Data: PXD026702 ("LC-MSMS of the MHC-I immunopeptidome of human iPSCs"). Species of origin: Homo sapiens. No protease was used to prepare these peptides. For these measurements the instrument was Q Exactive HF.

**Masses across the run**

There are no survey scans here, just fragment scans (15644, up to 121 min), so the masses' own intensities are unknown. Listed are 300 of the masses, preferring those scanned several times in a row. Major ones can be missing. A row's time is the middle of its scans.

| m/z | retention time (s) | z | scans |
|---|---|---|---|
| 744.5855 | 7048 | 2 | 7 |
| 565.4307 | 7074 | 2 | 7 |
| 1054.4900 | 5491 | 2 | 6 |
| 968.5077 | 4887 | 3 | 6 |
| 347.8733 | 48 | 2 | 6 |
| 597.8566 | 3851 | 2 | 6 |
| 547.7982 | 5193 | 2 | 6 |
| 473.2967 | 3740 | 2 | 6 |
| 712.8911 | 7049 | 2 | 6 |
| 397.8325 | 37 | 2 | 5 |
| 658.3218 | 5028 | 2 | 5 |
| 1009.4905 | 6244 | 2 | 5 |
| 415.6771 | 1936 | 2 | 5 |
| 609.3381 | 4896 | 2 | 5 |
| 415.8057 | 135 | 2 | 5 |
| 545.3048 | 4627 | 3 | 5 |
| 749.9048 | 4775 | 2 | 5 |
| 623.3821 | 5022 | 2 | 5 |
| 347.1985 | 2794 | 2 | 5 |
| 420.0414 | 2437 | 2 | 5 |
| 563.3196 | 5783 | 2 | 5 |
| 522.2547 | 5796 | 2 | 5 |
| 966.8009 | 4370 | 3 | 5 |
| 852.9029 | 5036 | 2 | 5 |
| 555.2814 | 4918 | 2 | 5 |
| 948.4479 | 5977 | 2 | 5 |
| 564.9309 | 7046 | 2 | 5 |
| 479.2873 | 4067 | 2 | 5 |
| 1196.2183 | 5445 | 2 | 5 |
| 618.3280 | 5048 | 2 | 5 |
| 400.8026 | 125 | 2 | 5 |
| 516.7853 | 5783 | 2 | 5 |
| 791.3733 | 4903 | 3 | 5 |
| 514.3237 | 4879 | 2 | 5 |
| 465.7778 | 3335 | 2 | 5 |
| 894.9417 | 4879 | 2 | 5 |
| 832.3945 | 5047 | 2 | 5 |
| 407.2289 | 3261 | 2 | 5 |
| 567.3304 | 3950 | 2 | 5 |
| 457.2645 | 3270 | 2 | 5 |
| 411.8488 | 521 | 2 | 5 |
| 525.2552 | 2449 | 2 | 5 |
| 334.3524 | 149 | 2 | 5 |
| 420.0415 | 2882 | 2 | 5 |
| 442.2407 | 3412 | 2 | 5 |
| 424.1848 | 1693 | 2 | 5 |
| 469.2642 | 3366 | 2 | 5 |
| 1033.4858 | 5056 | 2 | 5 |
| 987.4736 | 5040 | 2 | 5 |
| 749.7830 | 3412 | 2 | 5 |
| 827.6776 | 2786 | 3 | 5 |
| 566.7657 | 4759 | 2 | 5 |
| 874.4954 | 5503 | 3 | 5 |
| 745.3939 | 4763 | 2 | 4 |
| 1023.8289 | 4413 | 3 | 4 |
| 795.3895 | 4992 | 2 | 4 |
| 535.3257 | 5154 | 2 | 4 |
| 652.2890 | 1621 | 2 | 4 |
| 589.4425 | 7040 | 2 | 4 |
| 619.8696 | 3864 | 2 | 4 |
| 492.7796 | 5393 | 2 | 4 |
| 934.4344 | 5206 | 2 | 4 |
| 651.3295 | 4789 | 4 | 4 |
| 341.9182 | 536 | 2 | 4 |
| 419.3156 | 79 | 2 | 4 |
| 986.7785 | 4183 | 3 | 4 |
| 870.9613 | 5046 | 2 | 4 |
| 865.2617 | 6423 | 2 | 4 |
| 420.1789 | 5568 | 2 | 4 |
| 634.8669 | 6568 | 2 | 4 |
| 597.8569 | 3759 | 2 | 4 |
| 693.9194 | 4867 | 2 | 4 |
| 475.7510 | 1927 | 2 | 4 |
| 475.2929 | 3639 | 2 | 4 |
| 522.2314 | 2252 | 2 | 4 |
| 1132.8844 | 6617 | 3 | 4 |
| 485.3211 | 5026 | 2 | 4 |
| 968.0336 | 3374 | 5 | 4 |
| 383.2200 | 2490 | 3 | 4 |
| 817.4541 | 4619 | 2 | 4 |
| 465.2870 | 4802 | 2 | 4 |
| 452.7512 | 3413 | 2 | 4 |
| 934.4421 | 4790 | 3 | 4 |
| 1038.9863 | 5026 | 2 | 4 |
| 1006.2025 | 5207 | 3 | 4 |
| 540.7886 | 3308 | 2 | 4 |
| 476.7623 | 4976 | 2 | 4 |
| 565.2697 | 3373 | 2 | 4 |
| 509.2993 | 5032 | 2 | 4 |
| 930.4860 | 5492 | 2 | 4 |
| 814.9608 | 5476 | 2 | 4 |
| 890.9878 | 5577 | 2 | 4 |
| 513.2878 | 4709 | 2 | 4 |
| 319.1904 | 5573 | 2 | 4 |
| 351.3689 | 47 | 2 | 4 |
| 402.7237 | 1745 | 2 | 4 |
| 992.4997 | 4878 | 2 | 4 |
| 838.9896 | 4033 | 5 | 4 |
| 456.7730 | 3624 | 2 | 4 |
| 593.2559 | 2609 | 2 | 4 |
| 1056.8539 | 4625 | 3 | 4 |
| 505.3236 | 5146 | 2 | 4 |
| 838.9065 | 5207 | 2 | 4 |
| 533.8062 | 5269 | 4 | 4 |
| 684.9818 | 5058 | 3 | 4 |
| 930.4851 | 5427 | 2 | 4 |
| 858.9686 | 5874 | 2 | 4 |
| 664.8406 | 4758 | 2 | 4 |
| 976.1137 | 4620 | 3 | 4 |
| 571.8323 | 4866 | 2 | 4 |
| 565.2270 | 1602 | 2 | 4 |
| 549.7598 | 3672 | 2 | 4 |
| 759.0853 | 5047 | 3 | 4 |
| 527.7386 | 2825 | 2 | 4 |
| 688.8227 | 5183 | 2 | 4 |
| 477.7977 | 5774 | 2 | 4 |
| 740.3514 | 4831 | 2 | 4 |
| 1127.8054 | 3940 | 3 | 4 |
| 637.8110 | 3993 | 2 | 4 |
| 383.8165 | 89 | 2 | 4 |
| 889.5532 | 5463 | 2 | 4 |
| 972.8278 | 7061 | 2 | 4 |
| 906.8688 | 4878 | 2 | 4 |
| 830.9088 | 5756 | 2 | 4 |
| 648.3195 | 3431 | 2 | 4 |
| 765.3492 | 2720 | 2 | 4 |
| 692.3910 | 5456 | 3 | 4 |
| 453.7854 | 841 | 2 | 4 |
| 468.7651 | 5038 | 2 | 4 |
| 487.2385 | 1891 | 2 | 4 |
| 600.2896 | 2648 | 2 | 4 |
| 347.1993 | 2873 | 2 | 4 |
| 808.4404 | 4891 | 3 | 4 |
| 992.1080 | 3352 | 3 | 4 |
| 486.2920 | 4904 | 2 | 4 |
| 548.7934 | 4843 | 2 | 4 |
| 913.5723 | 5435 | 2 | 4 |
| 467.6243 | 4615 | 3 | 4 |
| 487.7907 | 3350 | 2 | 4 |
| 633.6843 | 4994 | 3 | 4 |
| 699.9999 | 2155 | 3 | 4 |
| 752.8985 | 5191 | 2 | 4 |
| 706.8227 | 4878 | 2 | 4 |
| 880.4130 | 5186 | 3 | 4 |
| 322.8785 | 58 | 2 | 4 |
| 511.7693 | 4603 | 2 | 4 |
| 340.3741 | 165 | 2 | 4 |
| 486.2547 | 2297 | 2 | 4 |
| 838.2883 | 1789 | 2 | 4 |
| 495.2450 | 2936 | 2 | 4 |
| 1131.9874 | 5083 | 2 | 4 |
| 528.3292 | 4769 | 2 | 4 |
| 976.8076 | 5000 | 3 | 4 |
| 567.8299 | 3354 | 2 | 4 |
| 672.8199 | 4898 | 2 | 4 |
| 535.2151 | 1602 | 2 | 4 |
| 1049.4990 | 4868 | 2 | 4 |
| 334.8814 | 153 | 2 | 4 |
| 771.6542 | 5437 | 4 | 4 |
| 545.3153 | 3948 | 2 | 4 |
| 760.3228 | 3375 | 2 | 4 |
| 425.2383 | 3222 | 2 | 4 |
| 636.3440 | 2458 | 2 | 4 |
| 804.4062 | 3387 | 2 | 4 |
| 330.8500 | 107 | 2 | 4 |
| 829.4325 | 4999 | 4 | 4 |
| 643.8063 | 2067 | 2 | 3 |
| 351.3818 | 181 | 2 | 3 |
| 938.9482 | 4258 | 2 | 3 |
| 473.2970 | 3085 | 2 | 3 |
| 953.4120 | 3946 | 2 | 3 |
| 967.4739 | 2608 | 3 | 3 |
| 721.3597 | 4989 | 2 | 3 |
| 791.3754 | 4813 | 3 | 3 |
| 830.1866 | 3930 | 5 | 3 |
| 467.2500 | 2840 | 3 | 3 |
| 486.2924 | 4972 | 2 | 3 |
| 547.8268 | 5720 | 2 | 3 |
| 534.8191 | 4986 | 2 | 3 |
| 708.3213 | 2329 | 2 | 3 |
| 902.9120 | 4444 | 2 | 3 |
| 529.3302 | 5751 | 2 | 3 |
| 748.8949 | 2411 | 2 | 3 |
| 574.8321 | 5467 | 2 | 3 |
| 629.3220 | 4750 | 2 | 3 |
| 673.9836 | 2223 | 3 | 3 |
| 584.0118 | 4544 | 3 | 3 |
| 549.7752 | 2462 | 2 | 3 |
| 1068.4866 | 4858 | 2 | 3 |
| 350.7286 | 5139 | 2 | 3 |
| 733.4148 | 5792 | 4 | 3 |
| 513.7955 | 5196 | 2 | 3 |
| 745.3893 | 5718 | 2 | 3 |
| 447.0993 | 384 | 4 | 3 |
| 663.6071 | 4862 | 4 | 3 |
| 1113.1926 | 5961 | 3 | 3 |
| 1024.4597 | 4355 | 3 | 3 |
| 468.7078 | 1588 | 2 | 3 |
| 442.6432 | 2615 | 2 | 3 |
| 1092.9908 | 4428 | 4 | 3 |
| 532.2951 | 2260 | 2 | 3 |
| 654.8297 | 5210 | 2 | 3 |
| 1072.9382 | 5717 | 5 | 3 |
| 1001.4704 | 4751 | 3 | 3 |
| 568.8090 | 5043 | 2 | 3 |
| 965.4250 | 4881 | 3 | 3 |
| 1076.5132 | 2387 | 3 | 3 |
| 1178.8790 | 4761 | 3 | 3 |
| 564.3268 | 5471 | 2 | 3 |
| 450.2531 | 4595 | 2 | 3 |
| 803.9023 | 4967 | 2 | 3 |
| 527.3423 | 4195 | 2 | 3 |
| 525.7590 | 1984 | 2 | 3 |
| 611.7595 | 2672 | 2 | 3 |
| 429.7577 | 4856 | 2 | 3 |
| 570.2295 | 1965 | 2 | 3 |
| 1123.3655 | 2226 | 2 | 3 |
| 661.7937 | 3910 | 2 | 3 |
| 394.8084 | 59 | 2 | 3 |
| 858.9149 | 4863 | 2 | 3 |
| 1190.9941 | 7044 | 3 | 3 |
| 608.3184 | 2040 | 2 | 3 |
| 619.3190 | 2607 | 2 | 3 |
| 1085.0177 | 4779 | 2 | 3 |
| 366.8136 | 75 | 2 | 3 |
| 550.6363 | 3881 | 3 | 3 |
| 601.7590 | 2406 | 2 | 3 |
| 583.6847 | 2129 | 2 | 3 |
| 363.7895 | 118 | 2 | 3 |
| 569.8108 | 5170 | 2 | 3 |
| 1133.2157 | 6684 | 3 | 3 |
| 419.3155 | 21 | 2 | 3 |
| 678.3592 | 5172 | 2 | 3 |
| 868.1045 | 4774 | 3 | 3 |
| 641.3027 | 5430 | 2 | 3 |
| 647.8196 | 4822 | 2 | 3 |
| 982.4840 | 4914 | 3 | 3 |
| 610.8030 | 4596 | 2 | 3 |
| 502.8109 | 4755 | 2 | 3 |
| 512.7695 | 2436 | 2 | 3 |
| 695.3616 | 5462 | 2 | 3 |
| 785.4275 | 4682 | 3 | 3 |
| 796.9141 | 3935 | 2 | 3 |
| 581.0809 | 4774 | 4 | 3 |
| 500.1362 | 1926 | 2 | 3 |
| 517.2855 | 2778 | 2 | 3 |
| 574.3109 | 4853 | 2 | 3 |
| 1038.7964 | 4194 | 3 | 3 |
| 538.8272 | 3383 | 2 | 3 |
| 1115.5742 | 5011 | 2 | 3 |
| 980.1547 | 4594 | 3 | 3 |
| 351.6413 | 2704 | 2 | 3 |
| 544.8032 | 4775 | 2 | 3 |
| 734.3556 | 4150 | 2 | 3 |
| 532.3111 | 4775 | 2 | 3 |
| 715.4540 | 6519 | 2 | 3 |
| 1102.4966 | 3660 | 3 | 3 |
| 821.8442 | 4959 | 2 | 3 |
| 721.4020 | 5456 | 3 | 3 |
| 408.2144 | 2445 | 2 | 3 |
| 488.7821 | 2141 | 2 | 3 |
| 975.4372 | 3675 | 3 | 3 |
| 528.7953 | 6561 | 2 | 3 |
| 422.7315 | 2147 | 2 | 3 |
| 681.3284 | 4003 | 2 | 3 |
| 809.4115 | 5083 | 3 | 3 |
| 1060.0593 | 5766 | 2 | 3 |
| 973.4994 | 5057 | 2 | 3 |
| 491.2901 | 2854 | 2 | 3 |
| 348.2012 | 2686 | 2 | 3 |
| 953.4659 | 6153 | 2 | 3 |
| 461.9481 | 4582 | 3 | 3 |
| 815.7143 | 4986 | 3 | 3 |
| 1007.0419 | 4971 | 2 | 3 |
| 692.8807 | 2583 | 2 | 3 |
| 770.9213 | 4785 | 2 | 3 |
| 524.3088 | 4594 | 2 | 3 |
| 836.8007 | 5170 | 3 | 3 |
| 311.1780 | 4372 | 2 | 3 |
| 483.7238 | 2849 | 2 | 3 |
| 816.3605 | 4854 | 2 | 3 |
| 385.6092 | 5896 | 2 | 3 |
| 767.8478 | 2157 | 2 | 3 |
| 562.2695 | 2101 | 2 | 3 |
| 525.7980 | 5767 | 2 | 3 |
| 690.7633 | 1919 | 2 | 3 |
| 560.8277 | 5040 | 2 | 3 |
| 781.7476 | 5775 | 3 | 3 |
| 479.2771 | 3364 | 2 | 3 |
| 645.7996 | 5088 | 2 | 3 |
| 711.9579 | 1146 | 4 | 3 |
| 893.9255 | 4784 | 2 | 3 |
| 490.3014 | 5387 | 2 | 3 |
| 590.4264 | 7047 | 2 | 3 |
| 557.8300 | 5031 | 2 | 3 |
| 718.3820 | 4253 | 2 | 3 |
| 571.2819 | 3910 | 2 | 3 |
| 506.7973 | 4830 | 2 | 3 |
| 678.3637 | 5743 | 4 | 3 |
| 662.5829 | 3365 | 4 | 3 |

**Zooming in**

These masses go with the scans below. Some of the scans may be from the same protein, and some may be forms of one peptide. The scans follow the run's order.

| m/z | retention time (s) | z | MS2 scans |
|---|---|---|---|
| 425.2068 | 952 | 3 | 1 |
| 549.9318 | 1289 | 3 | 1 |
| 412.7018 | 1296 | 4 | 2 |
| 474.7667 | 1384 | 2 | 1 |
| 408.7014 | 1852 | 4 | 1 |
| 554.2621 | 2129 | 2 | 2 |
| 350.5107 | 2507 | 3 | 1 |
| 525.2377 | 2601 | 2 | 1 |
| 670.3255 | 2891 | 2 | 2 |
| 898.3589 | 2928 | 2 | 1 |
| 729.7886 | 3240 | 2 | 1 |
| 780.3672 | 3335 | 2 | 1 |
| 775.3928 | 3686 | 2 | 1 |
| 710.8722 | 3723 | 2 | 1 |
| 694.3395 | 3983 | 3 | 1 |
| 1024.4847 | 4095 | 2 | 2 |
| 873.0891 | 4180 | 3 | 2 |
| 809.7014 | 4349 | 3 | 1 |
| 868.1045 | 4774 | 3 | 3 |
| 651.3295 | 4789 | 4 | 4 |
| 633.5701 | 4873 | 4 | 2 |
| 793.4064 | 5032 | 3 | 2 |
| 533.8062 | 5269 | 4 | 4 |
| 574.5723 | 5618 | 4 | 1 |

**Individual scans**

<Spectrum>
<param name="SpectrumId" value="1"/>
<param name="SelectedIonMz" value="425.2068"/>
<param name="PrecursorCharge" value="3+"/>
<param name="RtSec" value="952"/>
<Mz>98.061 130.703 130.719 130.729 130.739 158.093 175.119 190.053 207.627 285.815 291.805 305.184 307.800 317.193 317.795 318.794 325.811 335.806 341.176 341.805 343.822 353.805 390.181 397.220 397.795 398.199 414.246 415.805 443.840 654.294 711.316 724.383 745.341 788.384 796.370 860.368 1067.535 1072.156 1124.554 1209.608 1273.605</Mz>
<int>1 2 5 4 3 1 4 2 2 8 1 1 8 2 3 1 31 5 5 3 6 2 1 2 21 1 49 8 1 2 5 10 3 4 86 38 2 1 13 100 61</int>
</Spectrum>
Annotated peaks: 796.370 -> b6-CH4SO+ | 1273.605 -> parent+ | 414.246 -> y4+ | 860.368 -> b6+ | 175.119 -> y1+ | 745.341 -> b5+ | 190.053 -> b1+ | 397.220 -> y4-NH3+ | 207.627 -> y4++ | 317.193 -> y3+ | 1067.535 -> y9-NH3+ | 158.093 -> y1-NH3+
Matches:
- [Acetyl]-M[Oxidation]QRRDDPAAR: 0.99

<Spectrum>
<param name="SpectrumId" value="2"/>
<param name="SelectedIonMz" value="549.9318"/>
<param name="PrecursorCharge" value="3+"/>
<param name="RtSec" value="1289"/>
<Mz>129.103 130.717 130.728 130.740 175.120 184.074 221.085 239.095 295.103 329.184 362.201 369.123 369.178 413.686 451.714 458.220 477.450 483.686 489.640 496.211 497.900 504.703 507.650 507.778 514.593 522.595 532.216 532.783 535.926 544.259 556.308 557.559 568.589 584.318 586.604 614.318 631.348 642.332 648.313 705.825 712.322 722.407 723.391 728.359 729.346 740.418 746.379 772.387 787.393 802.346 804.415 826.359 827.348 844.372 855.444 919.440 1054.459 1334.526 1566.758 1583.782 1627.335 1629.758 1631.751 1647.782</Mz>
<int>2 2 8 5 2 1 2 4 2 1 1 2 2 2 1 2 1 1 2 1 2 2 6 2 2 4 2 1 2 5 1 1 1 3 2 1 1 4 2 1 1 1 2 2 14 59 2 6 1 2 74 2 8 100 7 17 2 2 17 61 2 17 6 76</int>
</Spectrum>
Annotated peaks: 844.372 -> b6+ | 1647.782 -> parent+ | 804.415 -> y7+ | 740.418 -> y7-CH4SO+ | 919.440 -> y8+ | 729.346 -> b5+ | 827.348 -> b6-NH3+ | 855.444 -> y8-CH4SO+ | 544.259 -> parent-NH3+++ | 413.686 -> b6-H2O++ | 826.359 -> b6-H2O+ | 175.120 -> y1+ | 458.220 -> b3+ | 451.714 -> y8-NH3++ | 787.393 -> y7-NH3+ | 712.322 -> b5-NH3+ | 614.318 -> b4+
Matches:
- [Acetyl]-MQRRDDPAARM[Oxidation]SR: 0.90

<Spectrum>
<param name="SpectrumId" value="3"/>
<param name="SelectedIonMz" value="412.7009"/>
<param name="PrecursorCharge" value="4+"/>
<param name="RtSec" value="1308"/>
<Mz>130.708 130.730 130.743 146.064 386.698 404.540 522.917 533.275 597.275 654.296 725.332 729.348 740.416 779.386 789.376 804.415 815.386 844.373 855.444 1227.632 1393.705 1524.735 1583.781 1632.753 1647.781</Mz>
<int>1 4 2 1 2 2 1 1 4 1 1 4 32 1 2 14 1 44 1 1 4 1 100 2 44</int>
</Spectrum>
Same neutral mass as scan 2, at another charge and at about the same time. Recurring here: that scan's b5+, b6+ and y7+.
Annotated peaks: 844.373 -> b6+ | 1647.781 -> parent+ | 740.416 -> y7-CH4SO+ | 804.415 -> y7+ | 729.348 -> b5+ | 855.444 -> y8-CH4SO+ | 146.064 -> a1+
Matches:
- [Acetyl]-MQRRDDPAARM[Oxidation]SR: 0.60
- something else: 0.40

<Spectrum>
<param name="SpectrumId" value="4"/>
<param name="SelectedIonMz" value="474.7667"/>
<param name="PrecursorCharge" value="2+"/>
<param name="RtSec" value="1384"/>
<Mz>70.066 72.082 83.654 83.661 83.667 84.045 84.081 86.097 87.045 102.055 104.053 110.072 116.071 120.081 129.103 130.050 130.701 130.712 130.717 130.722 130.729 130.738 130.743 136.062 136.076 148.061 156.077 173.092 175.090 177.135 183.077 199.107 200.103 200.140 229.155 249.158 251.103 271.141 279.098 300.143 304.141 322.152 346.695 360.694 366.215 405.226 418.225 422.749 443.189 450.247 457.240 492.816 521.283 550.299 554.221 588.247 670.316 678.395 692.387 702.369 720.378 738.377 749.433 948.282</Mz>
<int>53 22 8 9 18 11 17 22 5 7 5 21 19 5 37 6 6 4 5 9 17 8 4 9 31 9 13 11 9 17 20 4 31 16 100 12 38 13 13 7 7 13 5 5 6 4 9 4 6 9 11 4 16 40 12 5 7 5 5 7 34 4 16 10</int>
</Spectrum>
Annotated peaks: 229.155 -> y2+ | 70.066 -> immonium P | 550.299 -> y5+ | 720.378 -> b7+ | 86.097 -> immonium L/I | 72.082 -> immonium V | 110.072 -> immonium H | 116.071 -> y1+ | 84.081 -> immonium K-NH3 | 322.152 -> internal PSH | 271.141 -> b3+ | 450.247 -> internal KPSH | 702.369 -> b7-H2O+ | 304.141 -> internal PSH-H2O | 366.215 -> y3+ | 360.694 -> b7++ | 692.387 -> a7+ | 678.395 -> y6+
Matches:
- NVGKPSHLP: 0.95

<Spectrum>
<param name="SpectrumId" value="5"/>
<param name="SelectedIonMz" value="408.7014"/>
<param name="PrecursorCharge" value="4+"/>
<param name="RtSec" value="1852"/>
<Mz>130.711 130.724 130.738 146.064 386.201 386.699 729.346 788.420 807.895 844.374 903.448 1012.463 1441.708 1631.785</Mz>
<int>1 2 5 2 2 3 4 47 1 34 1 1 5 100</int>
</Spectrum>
Against scan 2, the neutral mass is about 16.00 Da lighter. Shared peaks include that scan's b5+ and b6+. Shifted by that mass: scan 2's y7+ to 788.420, y8+ to 903.448.
Annotated peaks: 1631.785 -> parent+ | 788.420 -> y7+ | 844.374 -> b6+ | 1441.708 -> y12-NH3+ | 729.346 -> b5+ | 386.201 -> y7-NH3++ | 146.064 -> a1+ | 1012.463 -> b8+ | 903.448 -> y8+
Matches:
- [Acetyl]-MQRRDDPAARMSR: 0.90

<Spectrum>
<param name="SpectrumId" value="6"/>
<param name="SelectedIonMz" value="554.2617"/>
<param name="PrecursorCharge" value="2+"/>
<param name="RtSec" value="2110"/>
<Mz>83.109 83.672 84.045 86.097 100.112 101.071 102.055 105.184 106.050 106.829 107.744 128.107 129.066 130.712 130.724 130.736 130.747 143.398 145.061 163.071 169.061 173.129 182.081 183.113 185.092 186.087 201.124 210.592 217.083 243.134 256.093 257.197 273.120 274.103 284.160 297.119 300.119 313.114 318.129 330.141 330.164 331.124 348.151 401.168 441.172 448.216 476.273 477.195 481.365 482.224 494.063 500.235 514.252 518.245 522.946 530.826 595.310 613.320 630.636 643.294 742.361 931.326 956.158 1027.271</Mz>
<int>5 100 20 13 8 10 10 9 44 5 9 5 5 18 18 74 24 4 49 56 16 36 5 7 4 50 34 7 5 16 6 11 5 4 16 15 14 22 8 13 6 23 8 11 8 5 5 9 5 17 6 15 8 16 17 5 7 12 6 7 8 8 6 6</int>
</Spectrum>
Annotated peaks: 163.071 -> y2+ | 145.061 -> y2-H2O+ | 106.050 -> y1+ | 173.129 -> a2+ | 201.124 -> b2+ | 331.124 -> y4-NH3+ | 84.045 -> immonium E-H2O | 284.160 -> b3-H2O+ | 518.245 -> b5+ | 500.235 -> b5-H2O+ | 300.119 -> internal TSE-H2O | 330.141 -> y4-H2O+ | 86.097 -> immonium L/I | 613.320 -> b6-H2O+ | 101.071 -> immonium Q | 102.055 -> immonium E | 477.195 -> y5+ | 318.129 -> internal TSE | 348.151 -> y4+ | 742.361 -> b7-H2O+ | 183.113 -> b2-H2O+ | 330.164 -> internal SEL | 273.120 -> y3-H2O+ | 274.103 -> y3-NH3+
Matches:
- VTTSELEGQGS: 0.99

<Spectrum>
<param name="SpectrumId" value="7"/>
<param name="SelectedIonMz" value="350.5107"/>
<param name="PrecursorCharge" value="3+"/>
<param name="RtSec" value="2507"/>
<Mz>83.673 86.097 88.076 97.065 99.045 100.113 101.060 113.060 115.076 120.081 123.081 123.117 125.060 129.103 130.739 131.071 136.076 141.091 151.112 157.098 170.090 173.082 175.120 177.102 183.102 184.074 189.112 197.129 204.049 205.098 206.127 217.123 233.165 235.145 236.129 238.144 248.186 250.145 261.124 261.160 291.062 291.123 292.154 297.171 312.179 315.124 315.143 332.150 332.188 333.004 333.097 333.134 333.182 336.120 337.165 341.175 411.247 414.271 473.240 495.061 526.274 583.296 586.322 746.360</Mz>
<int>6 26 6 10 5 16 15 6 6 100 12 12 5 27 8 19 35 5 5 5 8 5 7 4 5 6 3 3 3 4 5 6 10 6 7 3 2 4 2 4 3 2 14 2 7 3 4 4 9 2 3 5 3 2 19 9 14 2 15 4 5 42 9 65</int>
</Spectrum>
Annotated peaks: 120.081 -> immonium F | 746.360 -> y6+ | 583.296 -> y5+ | 136.076 -> immonium Y | 129.103 -> internal GV-CO | 292.154 -> y5++ | 411.247 -> y3+ | 312.179 -> y2+ | 175.120 -> y1+ | 157.098 -> internal GV | 526.274 -> y4+ | 206.127 -> y3++ | 205.098 -> b2+ | 177.102 -> a2+ | 336.120 -> internal YGD
Matches:
- FGVYGDVHR: 0.99

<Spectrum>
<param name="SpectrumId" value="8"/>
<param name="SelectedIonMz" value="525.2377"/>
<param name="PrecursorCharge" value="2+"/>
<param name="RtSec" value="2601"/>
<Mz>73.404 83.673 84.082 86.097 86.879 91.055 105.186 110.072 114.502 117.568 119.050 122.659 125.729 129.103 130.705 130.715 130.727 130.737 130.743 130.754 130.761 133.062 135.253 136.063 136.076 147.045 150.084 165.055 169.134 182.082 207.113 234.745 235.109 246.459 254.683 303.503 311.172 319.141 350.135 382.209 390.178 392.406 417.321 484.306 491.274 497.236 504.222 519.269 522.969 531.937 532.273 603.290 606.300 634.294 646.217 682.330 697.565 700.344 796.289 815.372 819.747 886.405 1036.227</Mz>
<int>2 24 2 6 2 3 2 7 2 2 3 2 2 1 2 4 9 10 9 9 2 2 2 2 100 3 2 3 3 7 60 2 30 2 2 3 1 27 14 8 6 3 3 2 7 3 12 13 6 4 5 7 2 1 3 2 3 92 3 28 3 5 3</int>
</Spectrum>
Annotated peaks: 136.076 -> immonium Y | 700.344 -> y6+ | 207.113 -> a2+ | 235.109 -> b2+ | 815.372 -> y7+ | 319.141 -> y2+ | 350.135 -> b3+ | 519.269 -> internal PVNAH | 504.222 -> y4+ | 382.209 -> internal PVNA | 603.290 -> y5+ | 182.082 -> y1+ | 110.072 -> immonium H | 390.178 -> y3+ | 886.405 -> y8+ | 311.172 -> internal PVN
Matches:
- YADPVNAHY: 0.99

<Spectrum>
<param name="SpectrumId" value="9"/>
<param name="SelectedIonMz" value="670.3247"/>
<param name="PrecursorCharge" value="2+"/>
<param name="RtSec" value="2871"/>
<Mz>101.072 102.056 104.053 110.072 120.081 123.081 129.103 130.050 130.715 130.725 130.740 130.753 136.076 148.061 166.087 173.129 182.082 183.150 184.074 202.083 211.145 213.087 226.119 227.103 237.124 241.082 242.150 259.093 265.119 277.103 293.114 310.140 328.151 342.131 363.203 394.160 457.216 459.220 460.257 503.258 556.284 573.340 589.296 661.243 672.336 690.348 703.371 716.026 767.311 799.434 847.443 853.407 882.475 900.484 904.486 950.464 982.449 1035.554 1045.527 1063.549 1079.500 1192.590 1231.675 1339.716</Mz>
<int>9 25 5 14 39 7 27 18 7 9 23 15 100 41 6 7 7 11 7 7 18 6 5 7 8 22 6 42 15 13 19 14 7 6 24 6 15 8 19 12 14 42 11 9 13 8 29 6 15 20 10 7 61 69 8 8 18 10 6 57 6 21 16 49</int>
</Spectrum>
Annotated peaks: 136.076 -> immonium Y | 900.484 -> b9+ | 882.475 -> b9-H2O+ | 1063.549 -> b10+ | 573.340 -> b6+ | 259.093 -> y2-H2O+ | 148.061 -> y1+ | 102.056 -> immonium E | 363.203 -> internal PPPA | 1192.590 -> b11+ | 799.434 -> b8+ | 460.257 -> internal PPPPA | 293.114 -> internal YE | 211.145 -> b2+ | 130.050 -> y1-H2O+ | 265.119 -> internal TY | 767.311 -> y6+ | 310.140 -> internal PET-H2O | 277.103 -> y2+ | 183.150 -> a2+ | 589.296 -> internal PPPAPE | 1035.554 -> a10+ | 237.124 -> internal TY-CO | 227.103 -> internal PE | 328.151 -> internal PET | 394.160 -> internal ETY
Matches:
- LPPPPAPETYEE: 0.98

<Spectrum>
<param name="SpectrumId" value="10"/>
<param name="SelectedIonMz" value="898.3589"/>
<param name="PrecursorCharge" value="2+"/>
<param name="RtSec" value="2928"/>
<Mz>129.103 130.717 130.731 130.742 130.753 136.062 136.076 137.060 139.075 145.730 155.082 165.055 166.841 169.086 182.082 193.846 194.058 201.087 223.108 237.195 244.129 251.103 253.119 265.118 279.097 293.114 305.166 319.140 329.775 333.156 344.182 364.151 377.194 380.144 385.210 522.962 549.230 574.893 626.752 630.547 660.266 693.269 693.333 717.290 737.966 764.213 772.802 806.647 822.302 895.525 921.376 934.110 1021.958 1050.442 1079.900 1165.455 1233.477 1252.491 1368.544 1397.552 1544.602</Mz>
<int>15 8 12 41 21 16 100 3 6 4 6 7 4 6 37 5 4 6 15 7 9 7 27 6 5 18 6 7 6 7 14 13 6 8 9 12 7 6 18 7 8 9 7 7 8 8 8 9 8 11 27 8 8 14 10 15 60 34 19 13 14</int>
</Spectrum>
Annotated peaks: 136.076 -> immonium Y | 1233.477 -> b11-H2O+ | 182.082 -> y1+ | 921.376 -> b8+ | 253.119 -> y2+ | 364.151 -> y3-H2O+ | 693.269 -> b6+ | 380.144 -> internal SYE | 822.302 -> b7+ | 251.103 -> a2+ | 279.097 -> b2+
Matches:
- YDYGHGEVQDSYEAY: 0.90

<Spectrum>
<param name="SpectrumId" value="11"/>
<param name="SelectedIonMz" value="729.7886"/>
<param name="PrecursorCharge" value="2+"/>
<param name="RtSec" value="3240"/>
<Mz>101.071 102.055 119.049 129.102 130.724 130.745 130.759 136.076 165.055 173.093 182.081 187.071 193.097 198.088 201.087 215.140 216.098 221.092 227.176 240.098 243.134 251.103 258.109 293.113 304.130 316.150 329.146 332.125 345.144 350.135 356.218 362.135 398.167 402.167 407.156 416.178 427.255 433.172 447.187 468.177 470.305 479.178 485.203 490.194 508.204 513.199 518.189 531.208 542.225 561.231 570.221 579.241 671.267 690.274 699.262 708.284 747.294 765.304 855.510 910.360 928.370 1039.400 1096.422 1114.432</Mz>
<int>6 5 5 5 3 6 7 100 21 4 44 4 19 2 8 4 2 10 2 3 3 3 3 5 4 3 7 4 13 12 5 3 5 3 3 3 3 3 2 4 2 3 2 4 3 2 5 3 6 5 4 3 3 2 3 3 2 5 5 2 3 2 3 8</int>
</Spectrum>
Annotated peaks: 136.076 -> immonium Y | 182.081 -> y1+ | 193.097 -> internal GY-CO | 345.144 -> y2+ | 350.135 -> internal YEG | 221.092 -> internal GY | 201.087 -> b2+ | 1114.432 -> b10+ | 329.146 -> b3+ | 101.071 -> immonium Q | 293.113 -> internal YE | 398.167 -> b4-H2O+ | 102.055 -> immonium E | 765.304 -> b7+ | 561.231 -> b5-H2O+ | 332.125 -> internal YEG-H2O | 173.093 -> a2+ | 187.071 -> internal EG | 416.178 -> b4+ | 531.208 -> y4+ | 928.370 -> b8+ | 258.109 -> internal EQ | 251.103 -> internal SY | 407.156 -> internal GYEG | 1096.422 -> b10-H2O+ | 708.284 -> b6+ | 479.178 -> internal EGYE | 508.204 -> internal EQSY | 240.098 -> internal EQ-H2O | 402.167 -> y3+ | 579.241 -> b5+ | 690.274 -> b6-H2O+ | 910.360 -> b8-H2O+ | 1039.400 -> b9-H2O+ | 216.098 -> internal QS | 513.199 -> y4-H2O+ | 747.294 -> b7-H2O+ | 198.088 -> internal QS-H2O
Matches:
- AEQSYEGYEGYY: 0.99

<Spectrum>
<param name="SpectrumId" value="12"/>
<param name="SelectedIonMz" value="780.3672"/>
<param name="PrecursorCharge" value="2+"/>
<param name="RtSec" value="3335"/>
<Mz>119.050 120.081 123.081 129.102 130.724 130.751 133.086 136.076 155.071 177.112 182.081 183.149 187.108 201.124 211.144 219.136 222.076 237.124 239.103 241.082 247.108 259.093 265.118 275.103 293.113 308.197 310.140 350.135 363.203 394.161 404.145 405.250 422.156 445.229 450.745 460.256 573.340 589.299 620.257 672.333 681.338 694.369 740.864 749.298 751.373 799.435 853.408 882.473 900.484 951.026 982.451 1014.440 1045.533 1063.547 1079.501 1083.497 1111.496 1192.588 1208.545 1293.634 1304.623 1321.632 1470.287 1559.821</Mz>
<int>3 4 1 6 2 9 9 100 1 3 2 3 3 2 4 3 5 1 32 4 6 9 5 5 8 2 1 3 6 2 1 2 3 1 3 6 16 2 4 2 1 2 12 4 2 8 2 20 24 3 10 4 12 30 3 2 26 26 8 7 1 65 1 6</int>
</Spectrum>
Against scan 9, this peptide measures about 220.09 Da heavier. The peaks in common include scan 9's b2+, b6+, b8+, b9+, b10+ and b11+.
Annotated peaks: 136.076 -> immonium Y | 1321.632 -> b12+ | 239.103 -> y2+ | 1063.547 -> b10+ | 1192.588 -> b11+ | 900.484 -> b9+ | 882.473 -> b9-H2O+ | 573.340 -> b6+ | 1045.533 -> b10-H2O+ | 259.093 -> internal EE | 799.435 -> b8+ | 293.113 -> internal YE | 1293.634 -> a12+ | 460.256 -> internal PPPPA | 247.108 -> internal TY-H2O | 363.203 -> internal PPPA | 275.103 -> internal YE-H2O | 265.118 -> internal TY | 211.144 -> b2+ | 241.082 -> internal EE-H2O | 749.298 -> internal PETYEE | 620.257 -> internal PETYE | 350.135 -> y3-H2O+ | 183.149 -> a2+ | 422.156 -> internal YEE | 589.299 -> internal PPPAPE | 405.250 -> b4+ | 308.197 -> b3+ | 394.161 -> internal ETY | 237.124 -> internal TY-CO | 404.145 -> internal YEE-H2O
Matches:
- LPPPPAPETYEEYG: 0.95

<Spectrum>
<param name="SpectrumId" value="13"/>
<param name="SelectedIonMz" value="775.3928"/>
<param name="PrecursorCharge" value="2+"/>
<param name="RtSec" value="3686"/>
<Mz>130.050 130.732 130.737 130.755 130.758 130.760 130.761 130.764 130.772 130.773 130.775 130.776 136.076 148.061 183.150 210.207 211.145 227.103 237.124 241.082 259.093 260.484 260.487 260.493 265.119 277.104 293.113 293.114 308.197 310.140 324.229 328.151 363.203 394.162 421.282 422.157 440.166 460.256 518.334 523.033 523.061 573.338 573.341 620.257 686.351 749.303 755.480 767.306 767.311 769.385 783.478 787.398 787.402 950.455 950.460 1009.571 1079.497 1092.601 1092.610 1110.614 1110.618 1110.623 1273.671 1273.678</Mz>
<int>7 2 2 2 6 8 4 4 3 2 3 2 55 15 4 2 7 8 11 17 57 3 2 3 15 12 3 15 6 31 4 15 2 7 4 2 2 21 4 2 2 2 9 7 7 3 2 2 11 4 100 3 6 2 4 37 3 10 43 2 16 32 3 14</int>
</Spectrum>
Relative to scan 9, the neutral mass is about 210.14 Da heavier. Shared peaks include scan 9's b2+, y1+, y2+ and y6+. Moved by the same mass: that scan's b6+ to 783.478 (b8+ here), b8+ to 1009.571 (b10+ here), b9+ to 1110.618 (b11+ here), b10+ to 1273.678 (b12+ here).
Annotated peaks: 783.478 -> b8+ | 259.093 -> y2-H2O+ | 136.076 -> immonium Y | 1092.610 -> b11-H2O+ | 1009.571 -> b10+ | 310.140 -> internal PET-H2O | 460.256 -> internal PPPPA | 1110.618 -> b11+ | 328.151 -> internal PET | 293.114 -> internal YE | 148.061 -> y1+ | 265.119 -> internal TY | 1273.678 -> b12+ | 277.104 -> y2+ | 237.124 -> internal TY-CO | 767.311 -> y6+ | 227.103 -> internal PE | 211.145 -> b2+ | 620.257 -> internal PETYE | 130.050 -> y1-H2O+ | 394.162 -> internal ETY | 308.197 -> internal PLP | 421.282 -> b4+ | 183.150 -> a2+ | 324.229 -> b3+ | 518.334 -> b5+ | 749.303 -> y6-H2O+ | 363.203 -> internal PPPA | 440.166 -> y3+ | 422.157 -> y3-H2O+ | 755.480 -> a8+
Matches:
- IPLPPPPAPETYEE: 0.99

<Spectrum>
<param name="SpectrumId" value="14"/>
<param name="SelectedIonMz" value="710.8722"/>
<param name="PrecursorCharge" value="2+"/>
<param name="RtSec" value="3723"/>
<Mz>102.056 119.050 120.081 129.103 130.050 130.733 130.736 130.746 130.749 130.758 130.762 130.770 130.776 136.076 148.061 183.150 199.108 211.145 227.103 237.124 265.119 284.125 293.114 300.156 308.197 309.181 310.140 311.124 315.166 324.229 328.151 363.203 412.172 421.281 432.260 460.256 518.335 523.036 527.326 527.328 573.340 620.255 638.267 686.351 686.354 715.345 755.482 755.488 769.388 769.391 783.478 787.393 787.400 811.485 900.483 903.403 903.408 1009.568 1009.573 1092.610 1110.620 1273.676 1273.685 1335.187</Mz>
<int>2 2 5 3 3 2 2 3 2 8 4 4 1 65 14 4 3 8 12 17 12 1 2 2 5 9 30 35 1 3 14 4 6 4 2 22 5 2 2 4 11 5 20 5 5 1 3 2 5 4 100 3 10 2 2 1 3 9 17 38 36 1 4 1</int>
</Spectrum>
Against scan 13, the neutral mass is about 129.04 Da lighter. Shared peaks include that scan's b3+, b4+, b5+, b8+, b10+, b11+, b12+ and y1+. Moved by the same mass: that scan's y3+ to 311.124 (y2+ here), y6+ to 638.267 (y5+ here).
Annotated peaks: 783.478 -> b8+ | 136.076 -> immonium Y | 1092.610 -> b11-H2O+ | 1110.620 -> b11+ | 311.124 -> y2+ | 310.140 -> internal PET-H2O | 460.256 -> internal PPPPA | 638.267 -> y5+ | 237.124 -> internal TY-CO | 1009.573 -> b10+ | 148.061 -> y1+ | 328.151 -> internal PET | 265.119 -> internal TY | 227.103 -> internal PE | 211.145 -> b2+ | 412.172 -> y3+ | 308.197 -> internal PLP | 620.255 -> y5-H2O+ | 518.335 -> b5+ | 421.281 -> b4+ | 1273.685 -> b12+ | 183.150 -> a2+ | 363.203 -> internal PPPA | 755.482 -> a8+ | 903.408 -> y8+ | 199.108 -> internal PE-CO | 324.229 -> b3+ | 130.050 -> y1-H2O+ | 102.056 -> immonium E | 293.114 -> y2-H2O+
Matches:
- IPLPPPPAPETYE: 0.99

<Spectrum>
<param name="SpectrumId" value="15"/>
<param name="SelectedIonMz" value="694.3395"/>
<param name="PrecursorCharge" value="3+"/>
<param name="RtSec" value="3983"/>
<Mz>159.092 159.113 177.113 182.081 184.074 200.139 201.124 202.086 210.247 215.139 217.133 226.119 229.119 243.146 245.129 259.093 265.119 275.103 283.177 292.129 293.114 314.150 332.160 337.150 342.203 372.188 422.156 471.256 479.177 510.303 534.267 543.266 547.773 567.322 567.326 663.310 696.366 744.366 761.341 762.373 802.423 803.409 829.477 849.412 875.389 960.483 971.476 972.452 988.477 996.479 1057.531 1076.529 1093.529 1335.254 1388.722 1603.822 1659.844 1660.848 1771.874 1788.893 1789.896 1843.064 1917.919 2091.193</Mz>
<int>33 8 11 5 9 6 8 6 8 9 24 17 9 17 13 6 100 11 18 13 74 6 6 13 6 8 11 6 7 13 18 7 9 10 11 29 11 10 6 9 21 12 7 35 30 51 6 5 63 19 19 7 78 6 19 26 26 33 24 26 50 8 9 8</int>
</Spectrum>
Annotated peaks: 265.119 -> a2+ | 1093.529 -> y9+ | 293.114 -> b2+ | 988.477 -> b9+ | 960.483 -> a9+ | 1789.896 -> y16+ isotope | 849.412 -> y7+ | 1660.848 -> y15+ isotope | 159.092 -> immonium W | 875.389 -> b8+ | 663.310 -> y5+ | 1788.893 -> y16+ | 1659.844 -> y15+ | 217.133 -> internal PF-CO | 1771.874 -> b16-H2O+ | 996.479 -> y8+ | 283.177 -> internal PGK | 534.267 -> y4+ | 243.146 -> internal KN | 292.129 -> y2+ | 510.303 -> internal PGKNL | 245.129 -> internal PF | 275.103 -> b2-H2O+ | 422.156 -> b3+ | 744.366 -> y6-H2O+ | 1917.919 -> y17+ | 229.119 -> internal VE | 762.373 -> y6+ | 372.188 -> internal ENK | 201.124 -> internal VE-CO | 543.266 -> b10++ | 479.177 -> b4+ | 259.093 -> internal EE | 761.341 -> b7+ | 471.256 -> internal VENK | 332.160 -> y5++
Matches:
- YEEGPGKNLPFSVENKWS: 0.99

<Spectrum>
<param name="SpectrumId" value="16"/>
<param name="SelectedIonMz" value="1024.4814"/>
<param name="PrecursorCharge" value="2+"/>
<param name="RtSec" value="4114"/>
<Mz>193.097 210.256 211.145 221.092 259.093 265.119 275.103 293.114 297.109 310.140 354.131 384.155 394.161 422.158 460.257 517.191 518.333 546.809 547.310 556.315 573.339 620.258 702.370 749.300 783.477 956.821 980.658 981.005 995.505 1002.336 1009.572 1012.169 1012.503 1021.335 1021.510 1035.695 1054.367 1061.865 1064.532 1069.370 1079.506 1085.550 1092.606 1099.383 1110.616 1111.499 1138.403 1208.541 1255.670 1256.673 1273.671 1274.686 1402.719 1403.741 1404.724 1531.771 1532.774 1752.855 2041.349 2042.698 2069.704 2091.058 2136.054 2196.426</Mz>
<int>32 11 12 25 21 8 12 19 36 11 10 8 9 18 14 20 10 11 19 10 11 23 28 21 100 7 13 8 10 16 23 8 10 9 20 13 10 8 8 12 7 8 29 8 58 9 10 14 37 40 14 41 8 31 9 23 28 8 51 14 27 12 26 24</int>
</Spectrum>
Relative to scan 13, the neutral mass is about 498.18 Da heavier. Recurring here: that scan's b2+, b5+, b8+, b10+, b11+ and b12+.
Annotated peaks: 783.477 -> b8+ | 1110.616 -> b11+ | 1256.673 -> b12-H2O+ isotope | 1255.670 -> b12-H2O+ | 297.109 -> y2+ | 1092.606 -> b11-H2O+ | 1532.774 -> b14+ isotope | 1531.771 -> b14+ | 620.258 -> internal PETYE | 1009.572 -> b10+ | 749.300 -> internal PETYEE | 517.191 -> y4+ | 422.158 -> internal YEE | 460.257 -> internal PPPPA | 1273.671 -> b12+ | 211.145 -> b2+ | 354.131 -> y3+ | 518.333 -> b5+ | 394.161 -> internal ETY | 1402.719 -> b13+ | 384.155 -> internal YGY
Matches:
- IPLPPPPAPETYEEYGYD: 0.99

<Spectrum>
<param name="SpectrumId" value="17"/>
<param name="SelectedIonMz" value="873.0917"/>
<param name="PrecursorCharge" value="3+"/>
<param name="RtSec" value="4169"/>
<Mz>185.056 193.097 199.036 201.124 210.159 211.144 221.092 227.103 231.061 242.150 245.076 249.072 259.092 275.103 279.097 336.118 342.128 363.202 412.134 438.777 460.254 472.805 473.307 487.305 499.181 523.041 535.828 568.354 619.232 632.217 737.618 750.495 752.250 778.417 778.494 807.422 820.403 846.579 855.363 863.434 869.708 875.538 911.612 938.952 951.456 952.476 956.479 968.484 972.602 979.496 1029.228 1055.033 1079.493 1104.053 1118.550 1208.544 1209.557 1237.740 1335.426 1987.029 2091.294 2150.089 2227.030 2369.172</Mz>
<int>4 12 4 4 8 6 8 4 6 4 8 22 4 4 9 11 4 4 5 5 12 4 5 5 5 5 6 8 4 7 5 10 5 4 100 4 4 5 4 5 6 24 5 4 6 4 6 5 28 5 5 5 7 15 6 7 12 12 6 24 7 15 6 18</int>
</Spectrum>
Annotated peaks: 778.494 -> b7+ | 972.602 -> b9+ | 875.538 -> b8+ | 249.072 -> y2+ | 2369.172 -> b21+ | 1237.740 -> b12+ | 460.254 -> internal PPPPA | 336.118 -> internal GYD | 750.495 -> a7+ | 568.354 -> b5+ | 632.217 -> y5+ | 231.061 -> y2-H2O+ | 499.181 -> internal YGYD | 412.134 -> y3+ | 363.202 -> internal PPPA
Matches:
- GIQRIPLPPPPAPETYEEYGYDD: 0.90

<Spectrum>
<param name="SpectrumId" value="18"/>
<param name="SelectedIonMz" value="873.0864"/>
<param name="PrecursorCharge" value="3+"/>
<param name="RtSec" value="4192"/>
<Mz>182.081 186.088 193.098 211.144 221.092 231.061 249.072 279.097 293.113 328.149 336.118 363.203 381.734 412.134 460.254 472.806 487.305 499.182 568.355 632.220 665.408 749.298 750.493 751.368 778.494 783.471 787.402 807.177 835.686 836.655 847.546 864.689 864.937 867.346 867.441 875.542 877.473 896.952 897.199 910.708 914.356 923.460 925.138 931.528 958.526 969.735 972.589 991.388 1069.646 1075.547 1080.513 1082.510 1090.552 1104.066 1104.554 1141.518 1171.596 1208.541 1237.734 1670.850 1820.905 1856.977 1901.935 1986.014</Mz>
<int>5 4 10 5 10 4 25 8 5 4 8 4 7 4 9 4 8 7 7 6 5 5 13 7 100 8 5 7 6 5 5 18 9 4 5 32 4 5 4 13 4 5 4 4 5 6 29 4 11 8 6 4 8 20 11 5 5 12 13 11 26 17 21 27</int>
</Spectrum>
Same precursor as scan 17 and at about the same time. Recurring here: scan 17's b5+, b7+, b8+, b9+, b12+, y2+, y3+ and y5+.
Annotated peaks: 778.494 -> b7+ | 875.542 -> b8+ | 972.589 -> b9+ | 1986.014 -> b18+ | 249.072 -> y2+ | 1856.977 -> b17+ | 750.493 -> a7+ | 1237.734 -> b12+ | 1069.646 -> b10+ | 193.098 -> internal YG-CO | 221.092 -> internal YG | 460.254 -> internal PPPPA | 336.118 -> internal GYD | 279.097 -> internal YD | 568.355 -> b5+ | 499.182 -> internal YGYD | 632.220 -> y5+ | 847.546 -> a8+ | 293.113 -> internal YE | 665.408 -> b6+ | 749.298 -> internal PETYEE | 211.144 -> internal IP | 231.061 -> y2-H2O+ | 328.149 -> internal PET | 363.203 -> internal PPPA | 412.134 -> y3+
Matches:
- GIQRIPLPPPPAPETYEEYGYDD: 0.99

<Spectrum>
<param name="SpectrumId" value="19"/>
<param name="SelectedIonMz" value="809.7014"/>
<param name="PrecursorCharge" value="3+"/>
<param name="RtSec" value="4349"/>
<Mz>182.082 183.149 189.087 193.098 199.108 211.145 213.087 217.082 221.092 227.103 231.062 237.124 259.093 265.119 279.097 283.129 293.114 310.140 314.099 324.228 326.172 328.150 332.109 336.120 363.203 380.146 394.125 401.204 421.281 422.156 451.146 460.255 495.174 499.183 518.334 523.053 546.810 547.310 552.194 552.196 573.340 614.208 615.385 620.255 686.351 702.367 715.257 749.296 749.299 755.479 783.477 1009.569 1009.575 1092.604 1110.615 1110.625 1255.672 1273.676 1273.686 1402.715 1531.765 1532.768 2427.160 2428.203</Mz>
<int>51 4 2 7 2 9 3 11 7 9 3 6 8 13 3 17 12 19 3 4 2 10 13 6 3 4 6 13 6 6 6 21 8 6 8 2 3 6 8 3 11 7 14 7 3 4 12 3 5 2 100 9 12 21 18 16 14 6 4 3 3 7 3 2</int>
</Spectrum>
Against scan 16, this peptide measures about 379.13 Da heavier. Shared peaks include scan 16's b2+, b5+, b8+, b10+, b11+, b12+, b13+ and b14+.
Annotated peaks: 783.477 -> b8+ | 182.082 -> y1+ | 1092.604 -> b11-H2O+ | 460.255 -> internal PPPPA | 310.140 -> internal PET-H2O | 1110.615 -> b11+ | 283.129 -> y2+ | 1255.672 -> b12-H2O+ | 615.385 -> b6+ | 332.109 -> internal DDT | 265.119 -> y2-H2O+ | 715.257 -> y6-H2O+ | 293.114 -> internal YE | 217.082 -> internal DT | 328.150 -> internal PET | 1009.569 -> b10+ | 227.103 -> internal PE | 211.145 -> b2+ | 495.174 -> y4-H2O+ | 518.334 -> b5+ | 259.093 -> internal EE | 221.092 -> internal YG | 193.098 -> internal YG-CO | 620.255 -> internal PETYE | 422.156 -> internal YEE | 394.125 -> internal YDD | 451.146 -> internal GYDD | 336.120 -> internal GYD | 421.281 -> b4+ | 499.183 -> internal YGYD | 749.299 -> internal PETYEE | 324.228 -> b3+ | 1273.686 -> b12+ | 183.149 -> a2+ | 380.146 -> y3-H2O+ | 363.203 -> internal PPPA | 231.062 -> internal DD | 1402.715 -> b13+ | 1531.765 -> b14+ | 279.097 -> internal YD | 314.099 -> internal DDT-H2O | 199.108 -> internal PE-CO | 755.479 -> a8+ | 189.087 -> internal DT-CO
Matches:
- IPLPPPPAPETYEEYGYDDTY: 0.99

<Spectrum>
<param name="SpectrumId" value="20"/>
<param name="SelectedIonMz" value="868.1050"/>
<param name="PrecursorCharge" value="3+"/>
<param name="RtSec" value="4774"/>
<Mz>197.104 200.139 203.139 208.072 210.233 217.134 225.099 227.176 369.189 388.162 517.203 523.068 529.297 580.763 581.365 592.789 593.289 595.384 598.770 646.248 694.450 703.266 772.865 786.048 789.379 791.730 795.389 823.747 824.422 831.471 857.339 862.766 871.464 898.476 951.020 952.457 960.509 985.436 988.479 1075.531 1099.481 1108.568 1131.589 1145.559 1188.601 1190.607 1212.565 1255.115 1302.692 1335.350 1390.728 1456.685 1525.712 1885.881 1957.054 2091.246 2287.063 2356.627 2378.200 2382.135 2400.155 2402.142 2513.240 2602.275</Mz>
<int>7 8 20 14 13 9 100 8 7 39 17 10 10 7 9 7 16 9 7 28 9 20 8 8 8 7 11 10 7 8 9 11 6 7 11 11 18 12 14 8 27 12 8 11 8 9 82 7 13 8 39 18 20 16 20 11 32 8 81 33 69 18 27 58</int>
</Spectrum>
Annotated peaks: 225.099 -> b2+ | 1212.565 -> b11+ | 2378.200 -> y21+ | 2400.155 -> b21+ | 2602.275 -> parent+ | 1390.728 -> y12+ | 388.162 -> b3+ | 2382.135 -> b21-H2O+ | 2287.063 -> b20+ | 646.248 -> b5+ | 2513.240 -> b22+ | 1099.481 -> b10+ | 703.266 -> b6+ | 1525.712 -> b14-H2O+ | 1957.054 -> y18+ | 203.139 -> y2+ | 1456.685 -> b13+ | 960.509 -> y8+ | 517.203 -> b4+ | 1885.881 -> b17+ | 985.436 -> b9+ | 857.339 -> b8+ | 831.471 -> y7+ | 227.176 -> internal LL | 197.104 -> a2+
Matches:
- SHYEEGPGKNLPFSVENKWSLLA: 0.99

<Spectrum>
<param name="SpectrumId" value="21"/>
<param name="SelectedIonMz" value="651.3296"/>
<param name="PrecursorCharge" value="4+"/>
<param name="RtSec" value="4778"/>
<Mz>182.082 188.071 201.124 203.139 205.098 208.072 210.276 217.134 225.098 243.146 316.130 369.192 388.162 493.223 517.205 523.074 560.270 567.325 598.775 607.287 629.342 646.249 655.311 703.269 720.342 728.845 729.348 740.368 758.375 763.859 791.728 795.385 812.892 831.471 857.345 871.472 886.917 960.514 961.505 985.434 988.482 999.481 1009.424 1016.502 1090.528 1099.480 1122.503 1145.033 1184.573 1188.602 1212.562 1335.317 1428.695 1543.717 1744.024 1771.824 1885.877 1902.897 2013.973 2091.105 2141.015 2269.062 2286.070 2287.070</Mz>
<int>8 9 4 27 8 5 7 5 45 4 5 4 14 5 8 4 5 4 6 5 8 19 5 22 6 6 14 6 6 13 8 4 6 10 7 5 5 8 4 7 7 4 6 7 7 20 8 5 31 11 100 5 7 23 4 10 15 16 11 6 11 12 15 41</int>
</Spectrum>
The same neutral mass as scan 20, in a different charge state and at about the same time. The peaks in common include that scan's b9+, b10+, b11+, b17+, b20+, y2+, y7+ and y8+.
Annotated peaks: 1212.562 -> b11+ | 225.098 -> b2+ | 2287.070 -> b20+ | 1184.573 -> a11+ | 203.139 -> y2+ | 1543.717 -> b14+ | 703.269 -> b6+ | 1099.480 -> b10+ | 646.249 -> b5+ | 1885.877 -> b17+ | 388.162 -> b3+ | 763.859 -> b14-NH3++ | 2269.062 -> b20-H2O+ | 2013.973 -> b18+ | 831.471 -> y7+ | 1771.824 -> b16+ | 517.205 -> b4+ | 960.514 -> y8+ | 985.434 -> b9+ | 857.345 -> b8+ | 812.892 -> b15-H2O++ | 728.845 -> b13++ | 720.342 -> b13-NH3++ | 655.311 -> b12++ | 493.223 -> b9++ | 560.270 -> internal PFSVE | 201.124 -> internal SL | 243.146 -> internal KN
Matches:
- SHYEEGPGKNLPFSVENKWSLLA: 0.99

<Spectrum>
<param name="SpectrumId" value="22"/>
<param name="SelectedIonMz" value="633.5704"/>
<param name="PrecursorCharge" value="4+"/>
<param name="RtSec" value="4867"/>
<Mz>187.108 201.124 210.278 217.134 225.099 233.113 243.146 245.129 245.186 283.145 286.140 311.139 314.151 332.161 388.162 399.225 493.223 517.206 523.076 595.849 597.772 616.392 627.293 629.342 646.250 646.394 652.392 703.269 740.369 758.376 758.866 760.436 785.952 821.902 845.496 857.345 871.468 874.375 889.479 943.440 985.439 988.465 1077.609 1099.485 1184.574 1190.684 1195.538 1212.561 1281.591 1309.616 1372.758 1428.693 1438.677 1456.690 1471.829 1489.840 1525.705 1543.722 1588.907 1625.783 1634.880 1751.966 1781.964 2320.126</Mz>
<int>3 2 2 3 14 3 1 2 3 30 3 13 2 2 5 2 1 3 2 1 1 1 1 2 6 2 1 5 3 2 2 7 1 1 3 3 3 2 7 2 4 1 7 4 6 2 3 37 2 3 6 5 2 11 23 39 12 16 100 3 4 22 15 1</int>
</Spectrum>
Against scan 21, the neutral mass is about 71.04 Da lighter. Recurring here: scan 21's b5+, b6+, b8+, b9+, b9++, b10+, b11+ and b14+. Shifted by that mass: that scan's y7+ to 760.436 (y6+ here), y8+ to 889.479 (y7+ here).
Annotated peaks: 1212.561 -> b11+ | 1543.722 -> b14+ | 225.099 -> b2+ | 1525.705 -> b14-H2O+ | 1456.690 -> b13+ | 760.436 -> y6+ | 889.479 -> y7+ | 1184.574 -> a11+ | 646.250 -> b5+ | 703.269 -> b6+ | 1428.693 -> a13+ | 388.162 -> b3+ | 1099.485 -> b10+ | 985.439 -> b9+ | 517.206 -> b4+ | 871.468 -> y7-H2O+ | 1195.538 -> b11-NH3+ | 245.186 -> y2+ | 857.345 -> b8+ | 1309.616 -> b12+ | 646.394 -> y5+ | 314.151 -> internal PFS-H2O | 629.342 -> y17+++ | 943.440 -> b17++ | 1438.677 -> b13-H2O+ | 332.161 -> internal PFS | 821.902 -> b15++ | 493.223 -> b9++
Matches:
- SHYEEGPGKNLPFSVENKWSLL: 0.99

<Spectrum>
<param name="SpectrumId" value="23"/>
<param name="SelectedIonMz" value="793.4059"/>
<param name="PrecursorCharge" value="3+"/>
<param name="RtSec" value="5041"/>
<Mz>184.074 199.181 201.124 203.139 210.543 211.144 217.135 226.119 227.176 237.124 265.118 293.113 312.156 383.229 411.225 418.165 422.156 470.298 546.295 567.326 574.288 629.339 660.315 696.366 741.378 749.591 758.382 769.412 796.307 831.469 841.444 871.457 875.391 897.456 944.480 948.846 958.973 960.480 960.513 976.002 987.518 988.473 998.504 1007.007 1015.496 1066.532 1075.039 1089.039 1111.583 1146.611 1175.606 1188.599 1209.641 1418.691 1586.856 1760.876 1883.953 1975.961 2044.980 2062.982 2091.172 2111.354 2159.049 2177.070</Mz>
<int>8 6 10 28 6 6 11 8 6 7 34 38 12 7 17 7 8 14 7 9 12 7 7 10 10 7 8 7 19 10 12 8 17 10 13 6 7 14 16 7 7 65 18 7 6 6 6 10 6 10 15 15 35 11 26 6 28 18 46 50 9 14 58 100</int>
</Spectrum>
Relative to scan 21, this peptide measures about 224.09 Da lighter. The peaks in common include that scan's y2+, y7+ and y8+. Shifted by that mass: that scan's b4+ to 293.113 (b2+ here), b5+ to 422.156 (b3+ here), b10+ to 875.391 (b8+ here), b11+ to 988.473 (b9+ here), b20+ to 2062.982 (b18+ here).
Annotated peaks: 988.473 -> b9+ | 2159.049 -> b19-NH3+ | 2062.982 -> b18+ | 2044.980 -> b18-H2O+ | 293.113 -> b2+ | 265.118 -> a2+ | 203.139 -> y2+ | 1975.961 -> b17+ | 875.391 -> b8+ | 960.513 -> y8+ | 960.480 -> a9+ | 1418.691 -> b13+ | 201.124 -> internal SL | 831.469 -> y7+ | 1146.611 -> y10+ | 422.156 -> b3+ | 660.315 -> b12++ | 227.176 -> internal LL | 199.181 -> internal LL-CO | 211.144 -> internal LP
Matches:
- YEEGPGKNLPFSVENKWSLLA: 0.99

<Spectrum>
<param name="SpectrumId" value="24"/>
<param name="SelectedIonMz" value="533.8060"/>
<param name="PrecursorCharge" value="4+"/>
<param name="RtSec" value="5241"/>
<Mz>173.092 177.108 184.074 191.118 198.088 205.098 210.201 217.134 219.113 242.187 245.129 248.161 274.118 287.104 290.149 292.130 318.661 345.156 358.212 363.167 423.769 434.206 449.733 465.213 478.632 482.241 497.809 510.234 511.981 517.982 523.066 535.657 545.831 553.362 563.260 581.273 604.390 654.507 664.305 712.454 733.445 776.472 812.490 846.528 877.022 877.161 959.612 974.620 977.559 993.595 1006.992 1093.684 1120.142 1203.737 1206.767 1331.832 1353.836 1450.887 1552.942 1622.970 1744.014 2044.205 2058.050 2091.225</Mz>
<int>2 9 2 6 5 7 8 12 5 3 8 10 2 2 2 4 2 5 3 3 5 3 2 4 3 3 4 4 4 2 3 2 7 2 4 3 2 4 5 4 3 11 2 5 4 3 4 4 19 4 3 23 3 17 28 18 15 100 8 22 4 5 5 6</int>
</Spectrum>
Annotated peaks: 1450.887 -> y12+ | 1206.767 -> y10+ | 1093.684 -> y9+ | 1622.970 -> y14+ | 1353.836 -> y11+ | 217.134 -> internal PF-CO | 776.472 -> y13++ | 248.161 -> y2+ | 245.129 -> internal PF | 205.098 -> b2+ | 191.118 -> internal AF-CO | 345.156 -> b4-H2O+ | 664.305 -> b7-H2O+ | 219.113 -> internal AF | 292.130 -> b3+ | 510.234 -> b5+ | 563.260 -> b6-H2O+ | 497.809 -> y8++ | 712.454 -> internal PFLVVR | 242.187 -> internal LK | 358.212 -> internal PFL | 363.167 -> b4+ | 482.241 -> a5+ | 581.273 -> b6+ | 173.092 -> internal AT | 517.982 -> y13+++ | 274.118 -> b3-H2O+ | 290.149 -> internal AFA
Matches:
- FGSAFATPFLVVRHQLLKT: 0.99

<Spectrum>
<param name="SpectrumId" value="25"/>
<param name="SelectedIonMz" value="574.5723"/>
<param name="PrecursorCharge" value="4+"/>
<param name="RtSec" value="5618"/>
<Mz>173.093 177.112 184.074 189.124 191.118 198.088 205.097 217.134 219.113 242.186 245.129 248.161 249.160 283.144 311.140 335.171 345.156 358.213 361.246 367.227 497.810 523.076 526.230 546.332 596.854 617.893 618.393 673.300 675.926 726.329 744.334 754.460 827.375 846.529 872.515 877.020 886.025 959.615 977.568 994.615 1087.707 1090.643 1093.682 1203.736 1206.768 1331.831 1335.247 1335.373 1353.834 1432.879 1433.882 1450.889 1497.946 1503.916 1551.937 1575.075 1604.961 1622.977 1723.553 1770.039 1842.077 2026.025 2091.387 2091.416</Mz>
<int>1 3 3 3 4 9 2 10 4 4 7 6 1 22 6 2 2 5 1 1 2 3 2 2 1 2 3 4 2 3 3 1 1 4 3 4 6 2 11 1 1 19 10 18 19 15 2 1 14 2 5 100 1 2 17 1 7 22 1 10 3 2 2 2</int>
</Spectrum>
Compared with scan 24, the neutral mass is about 163.07 Da heavier. The peaks in common include scan 24's y2+, y8++, y9+, y10+, y11+, y12+ and y14+. Moved by the same mass: scan 24's b4+ to 526.230 (b5+ here), b5+ to 673.300 (b6+ here), b6+ to 744.334 (b7+ here).
Annotated peaks: 1450.889 -> y12+ | 283.144 -> a2+ | 1622.977 -> y14+ | 1206.768 -> y10+ | 1551.937 -> y13+ | 1353.834 -> y11+ | 1770.039 -> y15+ | 217.134 -> internal PF-CO | 1093.682 -> y9+ | 245.129 -> internal PF | 1604.961 -> y14-H2O+ | 248.161 -> y2+ | 311.140 -> b2+ | 358.213 -> internal PFL | 191.118 -> internal AF-CO | 219.113 -> internal AF | 673.300 -> b6+ | 242.186 -> internal LK | 877.020 -> y15-NH3++ | 744.334 -> b7+ | 726.329 -> b7-H2O+ | 1432.879 -> y12-H2O+ | 526.230 -> b5+ | 497.810 -> y8++ | 205.097 -> internal FG | 173.093 -> internal AT | 827.375 -> b8-H2O+ | 994.615 -> y8+ | 361.246 -> y3+
Matches:
- YFGSAFATPFLVVRHQLLKT: 0.99

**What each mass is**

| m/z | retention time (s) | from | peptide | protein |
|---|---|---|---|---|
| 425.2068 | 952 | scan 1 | [Acetyl]-M[Oxidation]QRRDDPAAR | KHDRBS1 |
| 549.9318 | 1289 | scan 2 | [Acetyl]-MQRRDDPAARM[Oxidation]SR | KHDRBS1 |
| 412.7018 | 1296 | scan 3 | [Acetyl]-MQRRDDPAARM[Oxidation]SR (uncertain) | KHDRBS1, if the peptide is right |
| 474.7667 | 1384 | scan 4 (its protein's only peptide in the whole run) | NVGKPSHLP | ZNF844 (rests on one peptide) |
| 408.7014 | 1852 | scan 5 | [Acetyl]-MQRRDDPAARMSR | KHDRBS1 |
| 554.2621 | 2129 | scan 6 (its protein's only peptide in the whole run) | VTTSELEGQGS | RBBP7 (rests on one peptide) |
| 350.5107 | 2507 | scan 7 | FGVYGDVHR | PTBP3 |
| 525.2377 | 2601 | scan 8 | YADPVNAHY | PTBP3 |
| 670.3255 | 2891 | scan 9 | LPPPPAPETYEE | KHDRBS1 |
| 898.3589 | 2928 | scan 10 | YDYGHGEVQDSYEAY | KHDRBS1 |
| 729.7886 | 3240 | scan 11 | AEQSYEGYEGYY | KHDRBS1 |
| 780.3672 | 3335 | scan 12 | LPPPPAPETYEEYG | KHDRBS1 |
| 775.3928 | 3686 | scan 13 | IPLPPPPAPETYEE | KHDRBS1 |
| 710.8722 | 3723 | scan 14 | IPLPPPPAPETYE | KHDRBS1 |
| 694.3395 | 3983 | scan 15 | YEEGPGKNLPFSVENKWS | COX7C |
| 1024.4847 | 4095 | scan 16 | IPLPPPPAPETYEEYGYD | KHDRBS1 |
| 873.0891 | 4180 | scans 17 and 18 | GIQRIPLPPPPAPETYEEYGYDD | KHDRBS1 |
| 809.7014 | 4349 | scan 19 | IPLPPPPAPETYEEYGYDDTY | KHDRBS1 |
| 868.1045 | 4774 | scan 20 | SHYEEGPGKNLPFSVENKWSLLA | COX7C |
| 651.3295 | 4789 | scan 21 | SHYEEGPGKNLPFSVENKWSLLA | COX7C |
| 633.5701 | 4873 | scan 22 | SHYEEGPGKNLPFSVENKWSLL | COX7C |
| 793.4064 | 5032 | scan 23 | YEEGPGKNLPFSVENKWSLLA | COX7C |
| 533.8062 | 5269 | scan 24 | FGSAFATPFLVVRHQLLKT | COX7C |
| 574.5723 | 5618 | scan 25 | YFGSAFATPFLVVRHQLLKT | COX7C |

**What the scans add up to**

- Scans 1, 2, 5, 9, 10, 11, 12, 13, 14, 16, 17, 18 and 19: 11 peptides of KH domain-containing, RNA-binding, signal transduction-associated protein 1 (KHDRBS1, Q07666). These scans cover residues 1-13, 351-387 and 397-411 of its 443 residues. Scan 3 may belong here too.
- Scans 7 and 8: 2 peptides of Polypyrimidine tract-binding protein 3 (PTBP3, O95758). These scans cover residues 226-234 and 379-387 of its 552 residues.
- Scans 15, 20, 21, 22, 23, 24 and 25: 6 peptides of Cytochrome c oxidase subunit 7C, mitochondrial (COX7C, P15954). These scans cover residues 17-39 and 44-63 of its 63 residues.